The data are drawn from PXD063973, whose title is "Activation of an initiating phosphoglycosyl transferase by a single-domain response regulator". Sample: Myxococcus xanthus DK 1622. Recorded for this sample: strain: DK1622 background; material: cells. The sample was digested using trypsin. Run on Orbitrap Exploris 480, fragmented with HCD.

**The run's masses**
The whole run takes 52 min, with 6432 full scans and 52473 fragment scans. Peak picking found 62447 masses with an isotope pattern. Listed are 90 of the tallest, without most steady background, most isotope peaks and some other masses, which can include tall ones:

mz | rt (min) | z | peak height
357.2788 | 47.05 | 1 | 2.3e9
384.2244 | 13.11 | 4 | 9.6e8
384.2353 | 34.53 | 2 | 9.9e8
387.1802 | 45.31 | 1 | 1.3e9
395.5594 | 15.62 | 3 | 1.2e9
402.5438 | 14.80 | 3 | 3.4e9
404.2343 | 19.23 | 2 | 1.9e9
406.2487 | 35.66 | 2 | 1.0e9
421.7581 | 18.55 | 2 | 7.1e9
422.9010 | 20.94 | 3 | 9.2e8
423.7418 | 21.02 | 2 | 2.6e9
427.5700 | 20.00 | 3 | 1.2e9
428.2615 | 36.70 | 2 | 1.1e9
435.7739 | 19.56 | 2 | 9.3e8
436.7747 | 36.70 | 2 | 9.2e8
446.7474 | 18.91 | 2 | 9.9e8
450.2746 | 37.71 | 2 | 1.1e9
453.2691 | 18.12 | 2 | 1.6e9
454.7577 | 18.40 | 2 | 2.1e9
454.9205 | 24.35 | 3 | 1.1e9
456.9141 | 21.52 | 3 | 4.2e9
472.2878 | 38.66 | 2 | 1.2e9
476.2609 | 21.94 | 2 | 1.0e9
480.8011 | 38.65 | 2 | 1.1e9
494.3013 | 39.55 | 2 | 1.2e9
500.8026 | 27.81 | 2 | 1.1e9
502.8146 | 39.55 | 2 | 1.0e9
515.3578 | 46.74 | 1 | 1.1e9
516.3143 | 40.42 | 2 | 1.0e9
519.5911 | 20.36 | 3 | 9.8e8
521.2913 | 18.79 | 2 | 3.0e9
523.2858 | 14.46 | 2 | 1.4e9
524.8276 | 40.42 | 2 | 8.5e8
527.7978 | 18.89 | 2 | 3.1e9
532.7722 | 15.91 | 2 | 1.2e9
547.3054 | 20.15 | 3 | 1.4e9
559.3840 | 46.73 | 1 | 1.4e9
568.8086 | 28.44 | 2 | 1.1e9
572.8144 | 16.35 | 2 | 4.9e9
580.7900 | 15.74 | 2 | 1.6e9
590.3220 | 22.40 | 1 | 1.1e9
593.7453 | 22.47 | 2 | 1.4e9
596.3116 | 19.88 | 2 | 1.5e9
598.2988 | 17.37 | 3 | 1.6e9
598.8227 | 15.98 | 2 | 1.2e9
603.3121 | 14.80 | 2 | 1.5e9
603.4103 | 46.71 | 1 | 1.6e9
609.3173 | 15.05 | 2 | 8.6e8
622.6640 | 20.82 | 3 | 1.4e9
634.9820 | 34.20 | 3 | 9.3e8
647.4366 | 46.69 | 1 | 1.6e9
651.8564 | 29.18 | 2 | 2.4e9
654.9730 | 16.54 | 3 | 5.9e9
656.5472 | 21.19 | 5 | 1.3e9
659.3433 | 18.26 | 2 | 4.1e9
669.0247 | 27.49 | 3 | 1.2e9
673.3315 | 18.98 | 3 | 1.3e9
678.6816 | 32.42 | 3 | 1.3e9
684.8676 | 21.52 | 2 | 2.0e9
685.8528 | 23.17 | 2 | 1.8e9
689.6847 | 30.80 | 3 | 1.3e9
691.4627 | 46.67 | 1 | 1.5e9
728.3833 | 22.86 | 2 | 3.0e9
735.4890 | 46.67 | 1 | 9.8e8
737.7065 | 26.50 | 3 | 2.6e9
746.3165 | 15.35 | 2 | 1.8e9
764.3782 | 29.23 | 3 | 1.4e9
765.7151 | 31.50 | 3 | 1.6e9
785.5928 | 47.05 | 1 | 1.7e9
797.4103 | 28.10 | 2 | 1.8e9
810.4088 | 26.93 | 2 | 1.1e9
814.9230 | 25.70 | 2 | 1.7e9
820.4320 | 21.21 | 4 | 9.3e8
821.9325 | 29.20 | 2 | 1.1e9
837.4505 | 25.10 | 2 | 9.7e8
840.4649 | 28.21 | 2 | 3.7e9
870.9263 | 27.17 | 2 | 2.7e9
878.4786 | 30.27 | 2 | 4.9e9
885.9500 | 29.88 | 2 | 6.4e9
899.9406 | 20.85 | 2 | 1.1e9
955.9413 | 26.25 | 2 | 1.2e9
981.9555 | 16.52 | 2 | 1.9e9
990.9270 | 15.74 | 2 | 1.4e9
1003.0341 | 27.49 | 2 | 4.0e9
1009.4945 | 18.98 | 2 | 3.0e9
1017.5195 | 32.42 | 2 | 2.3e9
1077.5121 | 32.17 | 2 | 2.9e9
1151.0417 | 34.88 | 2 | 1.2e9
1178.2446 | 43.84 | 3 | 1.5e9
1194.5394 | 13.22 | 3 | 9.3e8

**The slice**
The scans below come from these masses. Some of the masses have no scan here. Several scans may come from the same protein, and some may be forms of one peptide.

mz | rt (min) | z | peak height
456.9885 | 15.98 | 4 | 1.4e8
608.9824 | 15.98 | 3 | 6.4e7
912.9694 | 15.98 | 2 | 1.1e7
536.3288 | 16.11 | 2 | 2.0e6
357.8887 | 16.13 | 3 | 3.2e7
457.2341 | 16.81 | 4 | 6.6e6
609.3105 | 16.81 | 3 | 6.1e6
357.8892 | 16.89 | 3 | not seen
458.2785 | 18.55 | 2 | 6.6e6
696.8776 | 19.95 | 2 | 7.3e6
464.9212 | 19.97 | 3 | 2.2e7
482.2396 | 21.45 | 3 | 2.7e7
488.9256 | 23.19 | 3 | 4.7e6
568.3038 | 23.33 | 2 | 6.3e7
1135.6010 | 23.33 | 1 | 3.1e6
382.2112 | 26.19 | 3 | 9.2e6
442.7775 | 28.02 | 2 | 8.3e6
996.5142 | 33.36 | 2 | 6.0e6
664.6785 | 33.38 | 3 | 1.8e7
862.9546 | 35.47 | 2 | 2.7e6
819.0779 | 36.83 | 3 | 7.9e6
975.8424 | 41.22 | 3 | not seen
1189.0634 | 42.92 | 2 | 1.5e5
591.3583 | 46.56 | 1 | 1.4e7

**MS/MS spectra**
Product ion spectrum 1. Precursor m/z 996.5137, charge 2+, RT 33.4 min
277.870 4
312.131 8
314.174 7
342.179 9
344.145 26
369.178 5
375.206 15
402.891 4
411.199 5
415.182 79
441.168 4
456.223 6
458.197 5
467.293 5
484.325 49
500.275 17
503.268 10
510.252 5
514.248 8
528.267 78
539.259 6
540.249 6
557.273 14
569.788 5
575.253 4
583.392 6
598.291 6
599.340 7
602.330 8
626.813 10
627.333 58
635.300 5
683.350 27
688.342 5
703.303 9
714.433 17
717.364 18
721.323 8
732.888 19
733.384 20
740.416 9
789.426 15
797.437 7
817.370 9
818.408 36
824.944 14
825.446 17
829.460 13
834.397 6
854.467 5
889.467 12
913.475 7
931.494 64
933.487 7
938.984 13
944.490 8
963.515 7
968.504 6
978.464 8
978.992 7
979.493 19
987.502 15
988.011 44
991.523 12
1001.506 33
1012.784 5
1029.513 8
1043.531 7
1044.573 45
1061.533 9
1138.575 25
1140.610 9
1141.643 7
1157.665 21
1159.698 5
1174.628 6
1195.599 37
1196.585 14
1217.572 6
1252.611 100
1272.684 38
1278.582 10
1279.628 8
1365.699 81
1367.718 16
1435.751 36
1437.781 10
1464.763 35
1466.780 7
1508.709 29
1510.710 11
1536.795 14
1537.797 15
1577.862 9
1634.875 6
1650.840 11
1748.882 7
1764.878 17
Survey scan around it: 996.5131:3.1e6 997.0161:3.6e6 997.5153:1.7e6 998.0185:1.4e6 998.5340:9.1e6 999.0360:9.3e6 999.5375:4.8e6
Match: DVEALVLGGHGDDMVPLVR (prob. 99%)
Interpreted peaks:
mz,ion
344.145,b3
415.182,b4
467.293,y4-17
484.325,y4
500.275,a5
510.252,b5-18
528.267,b5
569.788,y10^2+
583.392,y5
598.291,y11^2+
599.340,a6
626.813,y12^2+
627.333,b6
683.350,y13^2+
714.433,y6
732.888,y14^2+
733.384,y14^2+ isotope
740.416,b7
789.426,y15^2+
797.437,b8
824.944,y16^2+
825.446,y16^2+ isotope
829.460,y7
854.467,b9
889.467,y17^2+
944.490,y8
987.502,p-18^2+
988.011,p-17^2+
991.523,b10
1001.506,y9
1138.575,y10
1195.599,y11
1252.611,y12
1278.582,b13
1365.699,y13
1464.763,y14
1508.709,b15
1577.862,y15

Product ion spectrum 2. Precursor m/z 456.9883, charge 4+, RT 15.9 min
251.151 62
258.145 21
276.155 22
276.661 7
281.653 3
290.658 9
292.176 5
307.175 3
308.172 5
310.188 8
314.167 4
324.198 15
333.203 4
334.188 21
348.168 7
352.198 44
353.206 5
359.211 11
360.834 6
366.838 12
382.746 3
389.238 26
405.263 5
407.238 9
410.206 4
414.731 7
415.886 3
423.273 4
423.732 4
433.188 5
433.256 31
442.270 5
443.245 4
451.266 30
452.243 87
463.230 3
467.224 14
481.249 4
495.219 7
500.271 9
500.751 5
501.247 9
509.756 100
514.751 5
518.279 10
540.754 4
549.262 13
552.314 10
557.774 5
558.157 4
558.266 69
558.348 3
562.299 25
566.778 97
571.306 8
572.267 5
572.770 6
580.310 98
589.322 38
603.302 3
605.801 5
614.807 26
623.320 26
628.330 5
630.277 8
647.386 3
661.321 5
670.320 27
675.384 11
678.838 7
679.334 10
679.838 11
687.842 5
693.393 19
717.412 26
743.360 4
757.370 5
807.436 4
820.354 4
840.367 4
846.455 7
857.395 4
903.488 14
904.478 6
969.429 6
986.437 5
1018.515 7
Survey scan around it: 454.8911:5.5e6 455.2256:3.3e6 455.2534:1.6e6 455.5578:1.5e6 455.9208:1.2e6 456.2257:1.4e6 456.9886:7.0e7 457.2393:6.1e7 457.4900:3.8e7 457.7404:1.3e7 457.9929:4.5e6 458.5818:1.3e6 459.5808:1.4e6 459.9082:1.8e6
Match: IHTVELNDGEKAELEK (prob. 99%)
Interpreted peaks:
mz,ion
251.151,b2
258.145,y2-18
276.155,y2
281.653,b5-18^2+
290.658,b5^2+
334.188,b3-18
352.198,b3
359.211,y6^2+
389.238,y3
414.731,y7-18^2+
415.886,y11^3+
423.273,a4
423.732,y7^2+
433.256,b4-18
451.266,b4
452.243,y8^2+
467.224,internal HTVE
500.271,y4-18
500.751,y9-18^2+
509.756,y9^2+
518.279,y4
552.314,a5
557.774,y10-18^2+
558.266,y10-17^2+
562.299,b5-18
566.778,y10^2+
571.306,y5-18
580.310,b5
589.322,y5
614.807,y11-17^2+
623.320,y11^2+
675.384,b6-18
678.838,y12-18^2+
679.334,y12-17^2+
679.838,y12-17^2+ isotope
687.842,y12^2+
693.393,b6
717.412,y6
807.436,b7
846.455,y7
1018.515,y9

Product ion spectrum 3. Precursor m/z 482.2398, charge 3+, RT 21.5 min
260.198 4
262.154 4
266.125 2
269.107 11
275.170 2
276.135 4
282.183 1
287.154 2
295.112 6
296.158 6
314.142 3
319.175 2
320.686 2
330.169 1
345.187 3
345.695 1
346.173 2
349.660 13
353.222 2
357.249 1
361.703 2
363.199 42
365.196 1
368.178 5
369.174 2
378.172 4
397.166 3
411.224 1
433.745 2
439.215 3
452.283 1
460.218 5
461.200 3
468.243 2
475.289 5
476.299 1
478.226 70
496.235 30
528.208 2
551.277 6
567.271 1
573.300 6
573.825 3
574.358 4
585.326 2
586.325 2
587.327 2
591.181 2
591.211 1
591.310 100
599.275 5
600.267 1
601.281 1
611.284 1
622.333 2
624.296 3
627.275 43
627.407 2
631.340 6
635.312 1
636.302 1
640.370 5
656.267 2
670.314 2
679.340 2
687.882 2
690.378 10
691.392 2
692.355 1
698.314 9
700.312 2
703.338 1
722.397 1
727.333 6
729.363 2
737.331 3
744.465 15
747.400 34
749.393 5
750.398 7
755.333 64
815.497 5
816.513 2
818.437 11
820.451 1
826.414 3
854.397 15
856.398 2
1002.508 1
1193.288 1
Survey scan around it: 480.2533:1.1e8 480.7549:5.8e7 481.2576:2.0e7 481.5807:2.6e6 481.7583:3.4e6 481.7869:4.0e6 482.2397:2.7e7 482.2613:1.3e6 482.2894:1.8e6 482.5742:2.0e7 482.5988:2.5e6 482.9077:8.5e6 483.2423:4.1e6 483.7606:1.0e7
Match: HMVAGMAGVLDTSR (prob. 99%)
Interpreted peaks:
mz,ion
262.154,y2
269.107,b2
287.154,y5-18^2+
296.158,y5^2+
314.142,b6^2+
330.169,internal LDT
345.187,y3-18
345.695,y6^2+
346.173,y3-17
349.660,b7^2+
363.199,y3
365.196,y7-18^2+
368.178,b3
378.172,b8^2+
439.215,b4
460.218,y4-18
461.200,y4-17
478.226,y4
496.235,b5
573.300,y5-18
591.310,y5
627.275,b6
670.314,a7
690.378,y6
698.314,b7
737.331,b8-18
747.400,y7
755.333,b8
818.437,y8
854.397,b9
Probably co-isolated: FAGLVTVQK, charge 2, m/z 481.79; its peaks: y2 275.170, b3 276.135, y4 475.289, y5 574.358, y7 744.465, y8 815.497

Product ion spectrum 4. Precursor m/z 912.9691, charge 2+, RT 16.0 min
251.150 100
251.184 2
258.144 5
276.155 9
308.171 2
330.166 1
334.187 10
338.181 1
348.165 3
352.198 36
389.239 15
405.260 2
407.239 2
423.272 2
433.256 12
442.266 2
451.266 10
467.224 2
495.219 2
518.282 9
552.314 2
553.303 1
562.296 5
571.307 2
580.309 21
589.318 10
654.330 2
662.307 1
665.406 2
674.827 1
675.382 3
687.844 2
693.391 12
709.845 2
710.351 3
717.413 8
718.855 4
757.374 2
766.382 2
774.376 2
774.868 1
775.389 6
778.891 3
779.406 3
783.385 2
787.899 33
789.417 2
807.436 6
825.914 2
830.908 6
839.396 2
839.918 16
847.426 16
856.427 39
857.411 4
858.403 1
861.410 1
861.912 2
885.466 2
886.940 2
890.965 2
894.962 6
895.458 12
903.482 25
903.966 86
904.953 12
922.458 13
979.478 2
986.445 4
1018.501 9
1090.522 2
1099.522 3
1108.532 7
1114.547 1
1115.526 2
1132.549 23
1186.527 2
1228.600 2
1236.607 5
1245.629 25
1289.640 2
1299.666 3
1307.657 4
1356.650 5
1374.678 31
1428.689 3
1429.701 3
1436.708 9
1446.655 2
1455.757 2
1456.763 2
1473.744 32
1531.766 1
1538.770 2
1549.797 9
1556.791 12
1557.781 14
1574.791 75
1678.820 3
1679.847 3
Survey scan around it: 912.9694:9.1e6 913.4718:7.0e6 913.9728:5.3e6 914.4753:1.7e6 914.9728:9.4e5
The same neutral mass as scan 2, at another charge and at about the same time. Recurring here: that scan's b7, y2, y3, y4, y5, y6, y9 and y12^2+.
Match: IHTVELNDGEKAELEK (prob. 99%)
Interpreted peaks:
mz,ion
251.150,b2
258.144,y2-18
276.155,y2
330.166,internal TVE
334.187,b3-18
338.181,internal HTV
352.198,b3
389.239,y3
423.272,a4
433.256,b4-18
442.266,internal KAEL
451.266,b4
467.224,internal HTVE
518.282,y4
552.314,a5
562.296,b5-18
571.307,y5-18
580.309,b5
589.318,y5
654.330,b12^2+
675.382,b6-18
687.844,y12^2+
693.391,b6
709.845,b13-18^2+
710.351,b13-18^2+ isotope
717.413,y6
718.855,b13^2+
766.382,b14-18^2+
775.389,b14^2+
778.891,y14-18^2+
787.899,y14^2+
789.417,b7-18
807.436,b7
830.908,b15-18^2+
839.918,b15^2+
847.426,y15-18^2+
856.427,y15^2+
885.466,y8-18
903.482,y8
903.966,p-18^2+
922.458,b8
979.478,b9
1018.501,y9
1090.522,b10-18
1108.532,b10
1114.547,y10-18
1115.526,y10-17
1132.549,y10
1228.600,y11-17
1236.607,b11
1245.629,y11
1289.640,b12-18
1307.657,b12
1356.650,y12-18
1374.678,y12
1436.708,b13
1473.744,y13
1531.766,b14-18
1549.797,b14
1556.791,y14-18
1557.781,y14-17
1574.791,y14
1678.820,b15

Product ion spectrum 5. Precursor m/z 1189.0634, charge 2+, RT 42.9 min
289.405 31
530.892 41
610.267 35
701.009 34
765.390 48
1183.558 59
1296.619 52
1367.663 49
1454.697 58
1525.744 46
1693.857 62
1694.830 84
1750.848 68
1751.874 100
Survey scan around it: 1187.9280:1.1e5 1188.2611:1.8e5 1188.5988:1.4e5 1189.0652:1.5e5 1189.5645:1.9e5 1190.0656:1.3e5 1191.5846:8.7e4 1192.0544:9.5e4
Match: TGSAYFGPAASAIAM(ox)AESFLQDR (prob. 90%)
Interpreted peaks:
mz,ion
765.390,y6
1296.619,y11
1367.663,y12
1454.697,y13
1525.744,y14
1750.848,y17

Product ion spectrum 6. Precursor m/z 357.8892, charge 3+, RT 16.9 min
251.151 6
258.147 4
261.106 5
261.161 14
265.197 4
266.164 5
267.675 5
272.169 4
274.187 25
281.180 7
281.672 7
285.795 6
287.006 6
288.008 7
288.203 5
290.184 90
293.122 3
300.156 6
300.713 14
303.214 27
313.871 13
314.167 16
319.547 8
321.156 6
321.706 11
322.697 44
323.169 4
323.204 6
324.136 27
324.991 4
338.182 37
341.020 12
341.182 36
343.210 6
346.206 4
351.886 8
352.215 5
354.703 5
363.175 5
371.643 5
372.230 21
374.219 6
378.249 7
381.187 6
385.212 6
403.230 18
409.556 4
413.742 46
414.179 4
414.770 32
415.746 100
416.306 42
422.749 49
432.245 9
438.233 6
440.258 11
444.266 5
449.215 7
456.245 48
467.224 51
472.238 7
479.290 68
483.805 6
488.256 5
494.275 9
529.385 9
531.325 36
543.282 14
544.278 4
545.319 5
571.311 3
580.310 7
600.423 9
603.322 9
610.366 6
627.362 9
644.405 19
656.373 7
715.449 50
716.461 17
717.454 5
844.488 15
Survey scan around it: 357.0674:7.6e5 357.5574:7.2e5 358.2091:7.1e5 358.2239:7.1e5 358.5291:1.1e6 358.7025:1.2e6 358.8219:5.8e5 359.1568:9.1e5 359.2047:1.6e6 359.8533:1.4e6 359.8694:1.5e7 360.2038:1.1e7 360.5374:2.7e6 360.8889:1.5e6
Match: DKLDAIIKR (prob. 99%)
Interpreted peaks:
mz,ion
265.197,y4^2+
300.713,y5^2+
303.214,y2
319.547,y8^3+
351.886,p-18^3+
352.215,p-17^3+
414.770,y7^2+
416.306,y3
472.238,b4
529.385,y4
543.282,b5
600.423,y5
656.373,b6
715.449,y6

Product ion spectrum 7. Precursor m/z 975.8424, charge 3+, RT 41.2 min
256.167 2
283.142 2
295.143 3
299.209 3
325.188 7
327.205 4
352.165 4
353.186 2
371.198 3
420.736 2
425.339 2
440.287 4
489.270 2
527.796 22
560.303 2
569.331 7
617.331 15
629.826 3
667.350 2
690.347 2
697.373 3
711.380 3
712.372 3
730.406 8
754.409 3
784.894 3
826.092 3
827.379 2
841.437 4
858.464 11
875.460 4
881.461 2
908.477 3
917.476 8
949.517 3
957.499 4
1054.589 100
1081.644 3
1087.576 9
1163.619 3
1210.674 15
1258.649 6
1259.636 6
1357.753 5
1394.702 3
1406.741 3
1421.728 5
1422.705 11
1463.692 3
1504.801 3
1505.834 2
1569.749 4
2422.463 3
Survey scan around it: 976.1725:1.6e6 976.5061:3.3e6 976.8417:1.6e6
Match: AAALLEGQYGINGYFFGVPVQIGAGGVEK (prob. 99%)
Interpreted peaks:
mz,ion
256.167,internal AAL
295.143,internal FF
299.209,a4
325.188,internal PVQ
327.205,b4
352.165,internal FFG
420.736,y9-18^2+
440.287,b5
489.270,y5
527.796,y11^2+
560.303,y6
569.331,b6
617.331,y7
730.406,y8
754.409,b8
841.437,y9-17
858.464,y9
917.476,b9
1054.589,y11
1087.576,b11
1210.674,y13
1258.649,b13
1357.753,y14
1421.728,b14
1504.801,y15

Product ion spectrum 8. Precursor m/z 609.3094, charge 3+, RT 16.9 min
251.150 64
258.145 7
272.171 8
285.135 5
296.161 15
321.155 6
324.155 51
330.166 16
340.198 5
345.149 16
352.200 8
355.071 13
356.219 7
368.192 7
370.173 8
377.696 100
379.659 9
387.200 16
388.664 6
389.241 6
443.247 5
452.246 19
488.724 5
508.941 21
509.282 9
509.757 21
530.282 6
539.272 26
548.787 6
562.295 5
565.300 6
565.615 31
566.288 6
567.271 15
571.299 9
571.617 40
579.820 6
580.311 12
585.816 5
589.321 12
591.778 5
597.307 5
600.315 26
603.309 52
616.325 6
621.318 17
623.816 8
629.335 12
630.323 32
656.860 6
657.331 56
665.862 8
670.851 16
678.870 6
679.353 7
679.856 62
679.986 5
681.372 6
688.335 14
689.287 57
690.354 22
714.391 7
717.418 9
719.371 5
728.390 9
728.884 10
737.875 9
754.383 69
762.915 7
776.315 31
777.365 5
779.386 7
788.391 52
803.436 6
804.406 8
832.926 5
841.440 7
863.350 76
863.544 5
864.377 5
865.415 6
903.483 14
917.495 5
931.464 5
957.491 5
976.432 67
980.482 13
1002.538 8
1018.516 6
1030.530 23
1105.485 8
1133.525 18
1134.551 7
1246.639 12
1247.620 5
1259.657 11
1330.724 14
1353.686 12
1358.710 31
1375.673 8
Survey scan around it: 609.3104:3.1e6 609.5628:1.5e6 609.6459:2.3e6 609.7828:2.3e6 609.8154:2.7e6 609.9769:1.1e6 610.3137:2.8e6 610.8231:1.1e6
Compared with scan 2, this peptide measures about 0.98 Da heavier. Shared peaks include scan 2's b3, b5, y3, y5, y6, y8^2+, y9 and y9^2+. Moved by the same mass, divided by the ion's charge: that scan's y10^2+ to 567.271, y11^2+ to 623.816, y12^2+ to 688.335.
Match: IHTVELN(deam)DGEKAELEK (prob. 99%)
Interpreted peaks:
mz,ion
251.150,b2
258.145,y2-18
330.166,internal TVE
352.200,b3
389.241,y3
443.247,y8-18^2+
452.246,y8^2+
509.757,y9^2+
562.295,b5-18
567.271,y10^2+
571.617,y15^3+
580.311,b5
589.321,y5
603.309,p-18^3+
623.816,y11^2+
688.335,y12^2+
717.418,y6
737.875,y13^2+
779.386,y14-18^2+
788.391,y14^2+
903.483,y8
980.482,b9
1018.516,y9
1133.525,y10
1246.639,y11
1375.673,y12

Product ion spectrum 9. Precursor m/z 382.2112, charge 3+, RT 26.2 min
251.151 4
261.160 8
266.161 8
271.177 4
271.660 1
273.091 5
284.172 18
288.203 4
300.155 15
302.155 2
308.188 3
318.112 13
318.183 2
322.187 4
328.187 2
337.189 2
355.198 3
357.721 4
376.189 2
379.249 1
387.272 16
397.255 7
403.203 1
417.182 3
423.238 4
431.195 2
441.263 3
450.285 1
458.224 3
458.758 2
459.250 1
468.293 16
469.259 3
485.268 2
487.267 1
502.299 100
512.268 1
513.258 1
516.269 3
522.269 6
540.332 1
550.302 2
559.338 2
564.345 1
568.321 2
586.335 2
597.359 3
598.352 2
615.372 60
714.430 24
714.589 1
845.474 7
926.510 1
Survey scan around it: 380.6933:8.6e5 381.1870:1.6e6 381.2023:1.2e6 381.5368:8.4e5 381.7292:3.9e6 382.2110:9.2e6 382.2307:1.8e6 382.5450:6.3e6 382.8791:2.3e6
Match: LDAMVFALHK (prob. 99%)
Interpreted peaks:
mz,ion
251.151,internal LH
266.161,y2-18
284.172,y2
300.155,b3
302.155,internal AMV
308.188,y5^2+
318.112,internal DAM
318.183,internal VFA
322.187,internal ALH
357.721,y6^2+
397.255,y3
403.203,a4
417.182,internal DAMV
423.238,y7^2+
431.195,b4
450.285,y4-18
458.758,y8^2+
468.293,y4
469.259,internal FALH
516.269,y9^2+
714.430,y6
845.474,y7

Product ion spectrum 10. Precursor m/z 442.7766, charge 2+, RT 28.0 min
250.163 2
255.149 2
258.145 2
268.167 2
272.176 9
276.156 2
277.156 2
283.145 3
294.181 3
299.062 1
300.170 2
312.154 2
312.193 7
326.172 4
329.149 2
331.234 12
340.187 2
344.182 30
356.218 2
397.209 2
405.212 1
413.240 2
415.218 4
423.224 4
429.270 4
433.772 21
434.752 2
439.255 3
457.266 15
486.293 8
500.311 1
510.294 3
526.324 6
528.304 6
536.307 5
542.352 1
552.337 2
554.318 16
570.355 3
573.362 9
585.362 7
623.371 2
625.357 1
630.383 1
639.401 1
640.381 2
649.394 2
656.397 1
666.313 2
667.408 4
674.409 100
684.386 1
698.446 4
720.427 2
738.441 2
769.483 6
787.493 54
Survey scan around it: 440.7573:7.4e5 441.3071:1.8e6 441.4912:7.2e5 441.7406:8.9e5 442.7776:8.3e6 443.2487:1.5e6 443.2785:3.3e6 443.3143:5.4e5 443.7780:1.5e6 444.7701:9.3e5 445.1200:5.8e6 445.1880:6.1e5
Match: PLTELIAK (prob. 99%)
Interpreted peaks:
mz,ion
294.181,b3-18
312.193,b3
326.172,internal LTE-18
331.234,y3
344.182,internal LTE
356.218,internal ELI
423.224,b4-18
433.772,p-18^2+
457.266,internal LTEL
526.324,a5
536.307,b5-18
554.318,b5
573.362,y5
649.394,b6-18
656.397,y6-18
667.408,b6
674.409,y6
720.427,b7-18
738.441,b7
769.483,y7-18
787.493,y7

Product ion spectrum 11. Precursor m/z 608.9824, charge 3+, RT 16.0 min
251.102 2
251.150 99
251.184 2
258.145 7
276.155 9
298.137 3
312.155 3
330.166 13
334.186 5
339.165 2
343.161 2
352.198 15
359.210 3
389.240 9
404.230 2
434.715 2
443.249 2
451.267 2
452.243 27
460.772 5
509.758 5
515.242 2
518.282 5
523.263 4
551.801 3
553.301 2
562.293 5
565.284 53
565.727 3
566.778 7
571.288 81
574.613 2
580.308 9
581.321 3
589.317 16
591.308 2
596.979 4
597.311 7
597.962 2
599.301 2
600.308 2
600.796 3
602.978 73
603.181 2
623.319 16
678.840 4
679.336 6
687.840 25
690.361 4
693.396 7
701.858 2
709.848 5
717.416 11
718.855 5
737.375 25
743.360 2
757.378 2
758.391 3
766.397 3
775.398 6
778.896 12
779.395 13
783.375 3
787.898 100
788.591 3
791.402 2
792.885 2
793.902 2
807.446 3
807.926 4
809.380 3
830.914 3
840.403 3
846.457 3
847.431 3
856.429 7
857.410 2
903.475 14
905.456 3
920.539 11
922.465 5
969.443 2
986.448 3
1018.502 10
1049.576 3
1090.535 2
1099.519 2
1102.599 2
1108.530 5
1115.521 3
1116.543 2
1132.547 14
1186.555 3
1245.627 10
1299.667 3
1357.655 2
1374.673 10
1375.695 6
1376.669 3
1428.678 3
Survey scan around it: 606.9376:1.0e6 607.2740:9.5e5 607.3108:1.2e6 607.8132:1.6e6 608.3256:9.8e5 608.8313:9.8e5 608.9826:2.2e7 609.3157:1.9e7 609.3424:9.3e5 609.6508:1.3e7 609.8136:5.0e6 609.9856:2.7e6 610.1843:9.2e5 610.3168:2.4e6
Same neutral mass as scan 2, at another charge and at about the same time. Shared peaks include scan 2's y6^2+, y7, y8^2+, y9, y9^2+, y10^2+, y11^2+ and y12^2+.
Match: IHTVELNDGEKAELEK (prob. 99%)
Interpreted peaks:
mz,ion
251.150,b2
258.145,y2-18
276.155,y2
312.155,internal TVE-18
330.166,internal TVE
334.186,b3-18
343.161,internal LND
352.198,b3
359.210,y6^2+
389.240,y3
443.249,internal TVEL
451.267,b4
452.243,y8^2+
509.758,y9^2+
518.282,y4
562.293,b5-18
566.778,y10^2+
571.288,y15^3+
580.308,b5
589.317,y5
602.978,p-18^3+
623.319,y11^2+
678.840,y12-18^2+
679.336,y12-18^2+ isotope
687.840,y12^2+
693.396,b6
709.848,b13-18^2+
717.416,y6
718.855,b13^2+
737.375,y13^2+
766.397,b14-18^2+
775.398,b14^2+
778.896,y14-18^2+
779.395,y14-18^2+ isotope
787.898,y14^2+
830.914,b15-18^2+
846.457,y7
847.431,y15-18^2+
856.429,y15^2+
903.475,y8
922.465,b8
1018.502,y9
1108.530,b10
1115.521,y10-17
1132.547,y10
1245.627,y11
1357.655,y12-17
1374.673,y12

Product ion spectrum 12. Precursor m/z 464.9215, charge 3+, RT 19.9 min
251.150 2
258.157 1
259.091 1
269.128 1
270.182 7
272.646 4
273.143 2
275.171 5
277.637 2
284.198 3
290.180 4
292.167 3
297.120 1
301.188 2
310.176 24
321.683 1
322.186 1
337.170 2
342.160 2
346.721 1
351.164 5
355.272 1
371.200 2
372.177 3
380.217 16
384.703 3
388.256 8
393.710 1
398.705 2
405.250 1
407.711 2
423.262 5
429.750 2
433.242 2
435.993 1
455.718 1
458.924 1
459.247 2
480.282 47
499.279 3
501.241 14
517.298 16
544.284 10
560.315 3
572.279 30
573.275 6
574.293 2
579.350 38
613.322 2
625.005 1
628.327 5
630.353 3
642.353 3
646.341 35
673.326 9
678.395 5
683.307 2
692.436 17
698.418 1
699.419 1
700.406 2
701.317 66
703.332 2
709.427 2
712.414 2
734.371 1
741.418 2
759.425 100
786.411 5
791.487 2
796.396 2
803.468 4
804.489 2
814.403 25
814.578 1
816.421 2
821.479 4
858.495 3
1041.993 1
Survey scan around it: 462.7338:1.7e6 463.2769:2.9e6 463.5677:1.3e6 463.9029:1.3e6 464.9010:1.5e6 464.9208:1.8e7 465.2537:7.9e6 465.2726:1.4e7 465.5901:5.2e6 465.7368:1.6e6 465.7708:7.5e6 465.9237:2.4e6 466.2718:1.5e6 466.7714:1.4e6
Match: TREGGAELVGLYK (prob. 99%)
Interpreted peaks:
mz,ion
258.157,b2
270.182,internal LVG
277.637,b6-18^2+
290.180,y5^2+
292.167,y2-18
310.176,y2
342.160,b7-18^2+
346.721,y6^2+
351.164,b7^2+
398.705,b8-18^2+
405.250,y3-18
407.711,b8^2+
423.262,y3
433.242,internal VGLY
458.924,p-18^3+
459.247,p-17^3+
480.282,y4
501.241,b5
544.284,a6
572.279,b6
579.350,y5
646.341,y12^2+
673.326,a7
683.307,b7-18
692.436,y6
701.317,b7
786.411,a8
796.396,b8-18
803.468,y7-18
814.403,b8
821.479,y7

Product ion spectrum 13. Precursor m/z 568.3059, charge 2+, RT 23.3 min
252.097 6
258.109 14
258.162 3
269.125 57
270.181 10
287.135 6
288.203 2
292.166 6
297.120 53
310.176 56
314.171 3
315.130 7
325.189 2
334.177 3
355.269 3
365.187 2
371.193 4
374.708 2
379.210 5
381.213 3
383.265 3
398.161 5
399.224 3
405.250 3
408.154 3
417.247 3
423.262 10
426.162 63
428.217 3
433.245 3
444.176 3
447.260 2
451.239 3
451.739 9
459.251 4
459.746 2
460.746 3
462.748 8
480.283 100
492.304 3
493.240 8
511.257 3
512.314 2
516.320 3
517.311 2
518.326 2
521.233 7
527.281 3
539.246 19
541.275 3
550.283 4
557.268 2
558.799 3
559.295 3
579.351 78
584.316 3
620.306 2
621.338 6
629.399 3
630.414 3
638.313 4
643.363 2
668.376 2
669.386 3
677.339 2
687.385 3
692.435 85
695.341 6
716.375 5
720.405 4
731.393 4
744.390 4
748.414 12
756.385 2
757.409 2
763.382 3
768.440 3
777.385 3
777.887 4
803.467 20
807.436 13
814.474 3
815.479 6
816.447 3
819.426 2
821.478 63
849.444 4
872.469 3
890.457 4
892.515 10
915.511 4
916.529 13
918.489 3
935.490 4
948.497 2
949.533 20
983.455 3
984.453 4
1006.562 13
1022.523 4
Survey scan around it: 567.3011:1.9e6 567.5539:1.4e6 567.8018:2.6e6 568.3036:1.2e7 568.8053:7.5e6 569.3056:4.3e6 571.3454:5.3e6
Compared with scan 12, the neutral mass is about 257.15 Da lighter. Recurring here: scan 12's y2, y3, y4, y5, y6 and y7. Moved by the same mass: scan 12's b6 to 315.130 (b4 here), b7 to 444.176 (b5 here).
Match: EGGAELVGLYK (prob. 99%)
Interpreted peaks:
mz,ion
258.109,internal GAE
270.181,internal LVG
287.135,a4
292.166,y2-18
297.120,b4-18
310.176,y2
314.171,internal AEL
315.130,b4
334.177,internal GLY
371.193,internal GAEL
383.265,internal LVGL
399.224,internal ELVG
405.250,y3-18
423.262,y3
426.162,b5-18
433.245,internal VGLY
444.176,b5
480.283,y4
539.246,b6-18
559.295,p-18^2+
579.351,y5
638.313,b7-18
692.435,y6
695.341,b8-18
803.467,y7-18
821.478,y7
892.515,y8
949.533,y9
1006.562,y10

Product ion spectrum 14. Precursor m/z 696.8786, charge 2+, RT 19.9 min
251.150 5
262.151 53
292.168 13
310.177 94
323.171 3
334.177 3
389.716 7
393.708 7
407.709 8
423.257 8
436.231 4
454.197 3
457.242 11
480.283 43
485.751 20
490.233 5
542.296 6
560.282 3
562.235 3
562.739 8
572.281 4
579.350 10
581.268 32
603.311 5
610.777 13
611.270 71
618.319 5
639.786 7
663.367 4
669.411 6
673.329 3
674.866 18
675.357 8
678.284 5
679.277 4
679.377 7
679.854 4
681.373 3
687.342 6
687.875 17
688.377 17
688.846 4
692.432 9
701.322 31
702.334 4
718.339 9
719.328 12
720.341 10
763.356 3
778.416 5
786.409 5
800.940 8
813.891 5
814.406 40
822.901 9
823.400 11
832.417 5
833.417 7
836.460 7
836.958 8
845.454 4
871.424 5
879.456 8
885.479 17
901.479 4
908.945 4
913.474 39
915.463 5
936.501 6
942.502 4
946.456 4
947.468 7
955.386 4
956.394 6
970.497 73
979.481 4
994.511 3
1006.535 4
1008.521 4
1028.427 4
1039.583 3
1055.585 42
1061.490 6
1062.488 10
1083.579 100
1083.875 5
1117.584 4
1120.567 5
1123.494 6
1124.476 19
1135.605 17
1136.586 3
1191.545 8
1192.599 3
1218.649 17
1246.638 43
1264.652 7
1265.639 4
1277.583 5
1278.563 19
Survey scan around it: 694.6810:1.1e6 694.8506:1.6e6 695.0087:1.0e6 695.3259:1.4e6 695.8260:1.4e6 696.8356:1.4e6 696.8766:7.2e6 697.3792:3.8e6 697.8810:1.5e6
The same neutral mass as scan 12, at another charge and at about the same time. Shared peaks include that scan's b7, b8, b8^2+, y2, y3, y4, y5 and y6.
Match: TREGGAELVGLYK (prob. 99%)
Interpreted peaks:
mz,ion
292.168,y2-18
310.177,y2
334.177,internal GLY
407.709,b8^2+
423.257,y3
457.242,b9^2+
480.283,y4
485.751,b10^2+
542.296,b11^2+
572.281,b6
579.350,y5
673.329,a7
687.875,p-18^2+
688.377,p-18^2+ isotope
692.432,y6
701.322,b7
786.409,a8
814.406,b8
885.479,a9
913.474,b9
942.502,a10
970.497,b10
1055.585,a11
1083.579,b11
1117.584,y11-18
1135.605,y11
1218.649,a12
1246.638,b12

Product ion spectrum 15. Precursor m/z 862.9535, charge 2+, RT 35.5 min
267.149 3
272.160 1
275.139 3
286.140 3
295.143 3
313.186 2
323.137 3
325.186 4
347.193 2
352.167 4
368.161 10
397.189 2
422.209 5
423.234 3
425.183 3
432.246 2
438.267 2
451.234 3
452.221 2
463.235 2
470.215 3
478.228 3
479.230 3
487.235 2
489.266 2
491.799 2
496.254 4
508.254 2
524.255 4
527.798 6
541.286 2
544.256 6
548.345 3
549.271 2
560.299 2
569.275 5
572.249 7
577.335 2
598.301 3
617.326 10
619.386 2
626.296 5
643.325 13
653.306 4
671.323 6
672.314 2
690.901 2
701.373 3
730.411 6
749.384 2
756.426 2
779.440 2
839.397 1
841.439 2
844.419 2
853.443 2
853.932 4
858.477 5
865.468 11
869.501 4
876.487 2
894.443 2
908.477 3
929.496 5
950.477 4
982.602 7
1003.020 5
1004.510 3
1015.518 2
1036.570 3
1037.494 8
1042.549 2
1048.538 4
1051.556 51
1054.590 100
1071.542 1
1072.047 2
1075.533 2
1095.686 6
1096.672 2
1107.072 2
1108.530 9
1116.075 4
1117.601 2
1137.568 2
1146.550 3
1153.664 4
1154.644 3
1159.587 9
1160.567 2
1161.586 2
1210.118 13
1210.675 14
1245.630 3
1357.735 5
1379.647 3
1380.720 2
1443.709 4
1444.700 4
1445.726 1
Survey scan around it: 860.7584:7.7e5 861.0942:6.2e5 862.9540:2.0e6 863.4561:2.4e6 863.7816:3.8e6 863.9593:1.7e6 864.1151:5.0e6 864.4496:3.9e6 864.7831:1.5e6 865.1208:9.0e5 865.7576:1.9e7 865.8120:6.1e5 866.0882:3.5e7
Against scan 7, the neutral mass is about 1200.61 Da lighter. Shared peaks include scan 7's y6, y7, y8, y9, y11, y11^2+, y13 and y14.
Match: GYFFGVPVQIGAGGVEK (prob. 99%)
Interpreted peaks:
mz,ion
286.140,internal GVE
325.186,internal PVQ
352.167,internal FFG
368.161,b3
432.246,y4
451.234,internal FFGV
489.266,y5
527.798,y11^2+
544.256,a5
560.299,y6
572.249,b5
577.335,y12^2+
617.326,y7
643.325,a6
653.306,b6-18
671.323,b6
730.411,y8
841.439,y9-17
853.932,p-18^2+
858.477,y9
1036.570,y11-18
1054.590,y11
1153.664,y12
1210.675,y13
1357.735,y14

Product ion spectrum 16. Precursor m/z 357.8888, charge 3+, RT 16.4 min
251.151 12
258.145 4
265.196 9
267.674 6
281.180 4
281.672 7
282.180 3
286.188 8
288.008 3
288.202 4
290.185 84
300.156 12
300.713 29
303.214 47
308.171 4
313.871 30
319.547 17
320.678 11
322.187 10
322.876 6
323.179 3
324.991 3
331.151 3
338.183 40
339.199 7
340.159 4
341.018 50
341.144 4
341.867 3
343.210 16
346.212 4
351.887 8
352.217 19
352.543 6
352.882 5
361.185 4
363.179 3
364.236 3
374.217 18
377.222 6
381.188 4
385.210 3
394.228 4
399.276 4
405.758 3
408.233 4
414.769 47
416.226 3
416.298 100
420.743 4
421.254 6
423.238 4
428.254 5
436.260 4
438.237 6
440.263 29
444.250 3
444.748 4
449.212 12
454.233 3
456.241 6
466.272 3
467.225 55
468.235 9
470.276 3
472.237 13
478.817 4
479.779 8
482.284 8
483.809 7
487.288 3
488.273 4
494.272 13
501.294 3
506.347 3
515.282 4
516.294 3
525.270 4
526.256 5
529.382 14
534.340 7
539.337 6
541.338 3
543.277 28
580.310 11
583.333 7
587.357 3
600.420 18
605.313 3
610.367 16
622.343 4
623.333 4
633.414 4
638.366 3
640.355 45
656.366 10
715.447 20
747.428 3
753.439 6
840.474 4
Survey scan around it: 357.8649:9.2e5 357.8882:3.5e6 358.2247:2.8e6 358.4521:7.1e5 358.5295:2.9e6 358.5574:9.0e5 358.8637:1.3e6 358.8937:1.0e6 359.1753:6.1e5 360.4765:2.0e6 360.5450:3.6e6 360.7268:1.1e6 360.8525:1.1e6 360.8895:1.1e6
Same precursor as scan 6 and at about the same time. Recurring here: that scan's y3, y4, y4^2+, y5, y5^2+, y6, y7^2+ and y8^3+.
Match: DKLDAIIKR (prob. 99%)
Interpreted peaks:
mz,ion
265.196,y4^2+
286.188,y2-17
300.156,internal LDA
300.713,y5^2+
303.214,y2
319.547,y8^3+
339.199,b3-18
351.887,p-18^3+
352.217,p-17^3+
399.276,y3-17
414.769,y7^2+
416.298,y3
428.254,internal KLDA
454.233,b4-18
472.237,b4
478.817,y8^2+
515.282,a5
525.270,b5-18
526.256,b5-17
529.382,y4
543.277,b5
600.420,y5
656.366,b6
715.447,y6
Probably co-isolated: HKDLLEYR, charge 3, m/z 358.53; its peaks: y2 338.183, b3 381.188, y3 467.225, b4 494.272, y4 580.310

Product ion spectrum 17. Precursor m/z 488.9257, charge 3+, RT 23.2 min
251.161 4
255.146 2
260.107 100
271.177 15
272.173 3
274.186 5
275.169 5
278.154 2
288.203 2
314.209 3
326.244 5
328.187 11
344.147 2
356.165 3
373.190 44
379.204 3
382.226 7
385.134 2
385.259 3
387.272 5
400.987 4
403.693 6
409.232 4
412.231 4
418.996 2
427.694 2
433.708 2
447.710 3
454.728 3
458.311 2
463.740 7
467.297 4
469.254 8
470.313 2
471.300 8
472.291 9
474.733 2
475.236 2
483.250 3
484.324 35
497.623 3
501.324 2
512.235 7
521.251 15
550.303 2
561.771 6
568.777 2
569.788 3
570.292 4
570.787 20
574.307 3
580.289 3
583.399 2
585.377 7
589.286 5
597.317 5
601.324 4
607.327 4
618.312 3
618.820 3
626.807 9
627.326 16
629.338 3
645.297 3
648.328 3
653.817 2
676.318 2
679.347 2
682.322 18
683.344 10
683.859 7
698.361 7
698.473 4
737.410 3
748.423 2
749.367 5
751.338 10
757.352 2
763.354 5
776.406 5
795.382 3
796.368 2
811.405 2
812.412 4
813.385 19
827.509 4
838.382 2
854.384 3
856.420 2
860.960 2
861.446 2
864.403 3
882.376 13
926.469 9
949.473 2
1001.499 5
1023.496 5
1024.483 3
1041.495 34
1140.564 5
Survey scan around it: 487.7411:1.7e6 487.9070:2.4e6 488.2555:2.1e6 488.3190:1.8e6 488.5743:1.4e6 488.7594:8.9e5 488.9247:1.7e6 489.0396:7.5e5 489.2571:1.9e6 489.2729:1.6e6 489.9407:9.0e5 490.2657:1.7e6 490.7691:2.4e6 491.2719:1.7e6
Relative to scan 1, the neutral mass is about 527.26 Da lighter. The peaks in common include scan 1's y4, y5, y9, y10^2+, y12^2+ and y13^2+. Moved by the same mass: that scan's b13 to 751.338 (b8 here).
Match: VLGGHGDDMVPLVR (prob. 99%)
Interpreted peaks:
mz,ion
274.186,y2
387.272,y3
463.740,y8-18^2+
467.297,y4-17
483.250,p-17^3+
484.324,y4
569.788,y10^2+
583.399,y5
589.286,y11-18^2+
626.807,y12^2+
683.344,y13^2+
751.338,b8
854.384,a9
882.376,b9
926.469,y8-18
1001.499,y9

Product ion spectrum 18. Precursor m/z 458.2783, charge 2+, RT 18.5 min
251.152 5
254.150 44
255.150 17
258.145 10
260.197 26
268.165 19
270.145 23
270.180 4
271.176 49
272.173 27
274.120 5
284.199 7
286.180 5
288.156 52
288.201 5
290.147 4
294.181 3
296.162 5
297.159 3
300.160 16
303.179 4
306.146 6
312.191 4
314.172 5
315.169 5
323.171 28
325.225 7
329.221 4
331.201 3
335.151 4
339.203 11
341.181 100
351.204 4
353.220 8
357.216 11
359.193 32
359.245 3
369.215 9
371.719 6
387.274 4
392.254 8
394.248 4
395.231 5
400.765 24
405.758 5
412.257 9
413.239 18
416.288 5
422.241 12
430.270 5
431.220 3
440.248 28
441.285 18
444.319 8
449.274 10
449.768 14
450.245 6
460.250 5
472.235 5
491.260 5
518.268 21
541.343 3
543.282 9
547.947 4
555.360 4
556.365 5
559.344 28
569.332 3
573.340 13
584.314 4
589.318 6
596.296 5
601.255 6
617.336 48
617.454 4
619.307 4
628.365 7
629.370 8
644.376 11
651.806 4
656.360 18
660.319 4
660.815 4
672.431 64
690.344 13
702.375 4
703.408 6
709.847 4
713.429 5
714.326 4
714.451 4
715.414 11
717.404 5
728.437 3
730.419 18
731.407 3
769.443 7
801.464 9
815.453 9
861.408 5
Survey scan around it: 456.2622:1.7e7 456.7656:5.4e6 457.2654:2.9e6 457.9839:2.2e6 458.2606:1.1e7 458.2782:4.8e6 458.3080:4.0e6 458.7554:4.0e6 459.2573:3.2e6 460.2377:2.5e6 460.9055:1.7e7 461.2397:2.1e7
Relative to scan 16, the neutral mass is about 156.10 Da lighter. Shared peaks include that scan's b4, b5 and b6. Shifted by that mass, divided by the ion's charge: scan 16's y3 to 260.197 (y2 here), y5 to 444.319 (y4 here), y6 to 559.344 (y5 here), y8^2+ to 400.765 (y7^2+ here).
Match: DKLDAIIK (prob. 99%)
Interpreted peaks:
mz,ion
260.197,y2
329.221,a3
339.203,b3-18
357.216,b3
392.254,y7-17^2+
400.765,y7^2+
413.239,internal LDAI
444.319,y4
449.274,p-18^2+
449.768,p-17^2+
472.235,b4
541.343,y5-18
543.282,b5
559.344,y5
628.365,a6
656.360,b6
672.431,y6
769.443,b7

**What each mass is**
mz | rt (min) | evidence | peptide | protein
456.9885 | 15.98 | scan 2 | IHTVELNDGEKAELEK | mdh
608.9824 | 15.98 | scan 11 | IHTVELNDGEKAELEK | mdh
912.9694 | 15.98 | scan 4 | IHTVELNDGEKAELEK | mdh
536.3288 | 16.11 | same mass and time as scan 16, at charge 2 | DKLDAIIKR | mdh
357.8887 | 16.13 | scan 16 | DKLDAIIKR | mdh
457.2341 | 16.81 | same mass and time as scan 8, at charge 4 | IHTVELN(deam)DGEKAELEK | mdh
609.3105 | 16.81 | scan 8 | IHTVELN(deam)DGEKAELEK | mdh
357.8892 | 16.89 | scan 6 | DKLDAIIKR | mdh
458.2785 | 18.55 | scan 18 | DKLDAIIK | mdh
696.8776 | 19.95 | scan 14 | TREGGAELVGLYK | mdh
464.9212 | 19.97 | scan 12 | TREGGAELVGLYK | mdh
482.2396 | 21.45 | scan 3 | HMVAGMAGVLDTSR | mdh
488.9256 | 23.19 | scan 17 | VLGGHGDDMVPLVR | mdh
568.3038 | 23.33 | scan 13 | EGGAELVGLYK | mdh
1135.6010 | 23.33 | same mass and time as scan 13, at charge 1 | EGGAELVGLYK | mdh
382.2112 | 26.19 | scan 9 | LDAMVFALHK | mdh
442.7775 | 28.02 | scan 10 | PLTELIAK | mdh
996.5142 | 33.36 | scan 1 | DVEALVLGGHGDDMVPLVR | mdh
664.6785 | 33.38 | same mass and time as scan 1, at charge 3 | DVEALVLGGHGDDMVPLVR | mdh
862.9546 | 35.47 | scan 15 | GYFFGVPVQIGAGGVEK | mdh
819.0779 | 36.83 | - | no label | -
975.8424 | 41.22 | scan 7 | AAALLEGQYGINGYFFGVPVQIGAGGVEK | mdh
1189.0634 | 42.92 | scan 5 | TGSAYFGPAASAIAM(ox)AESFLQDR | mdh
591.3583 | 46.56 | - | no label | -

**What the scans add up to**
- Scans 1, 2, 3, 4, 5, 6, 7, 8, 9, 10, 11, 12, 13, 14, 15, 16, 17 and 18: 13 peptides of Malate dehydrogenase (mdh, Q6ZZC6). These scans cover residues 128-137, 144-157, 172-190, 198-250 and 256-300 of its 314 residues.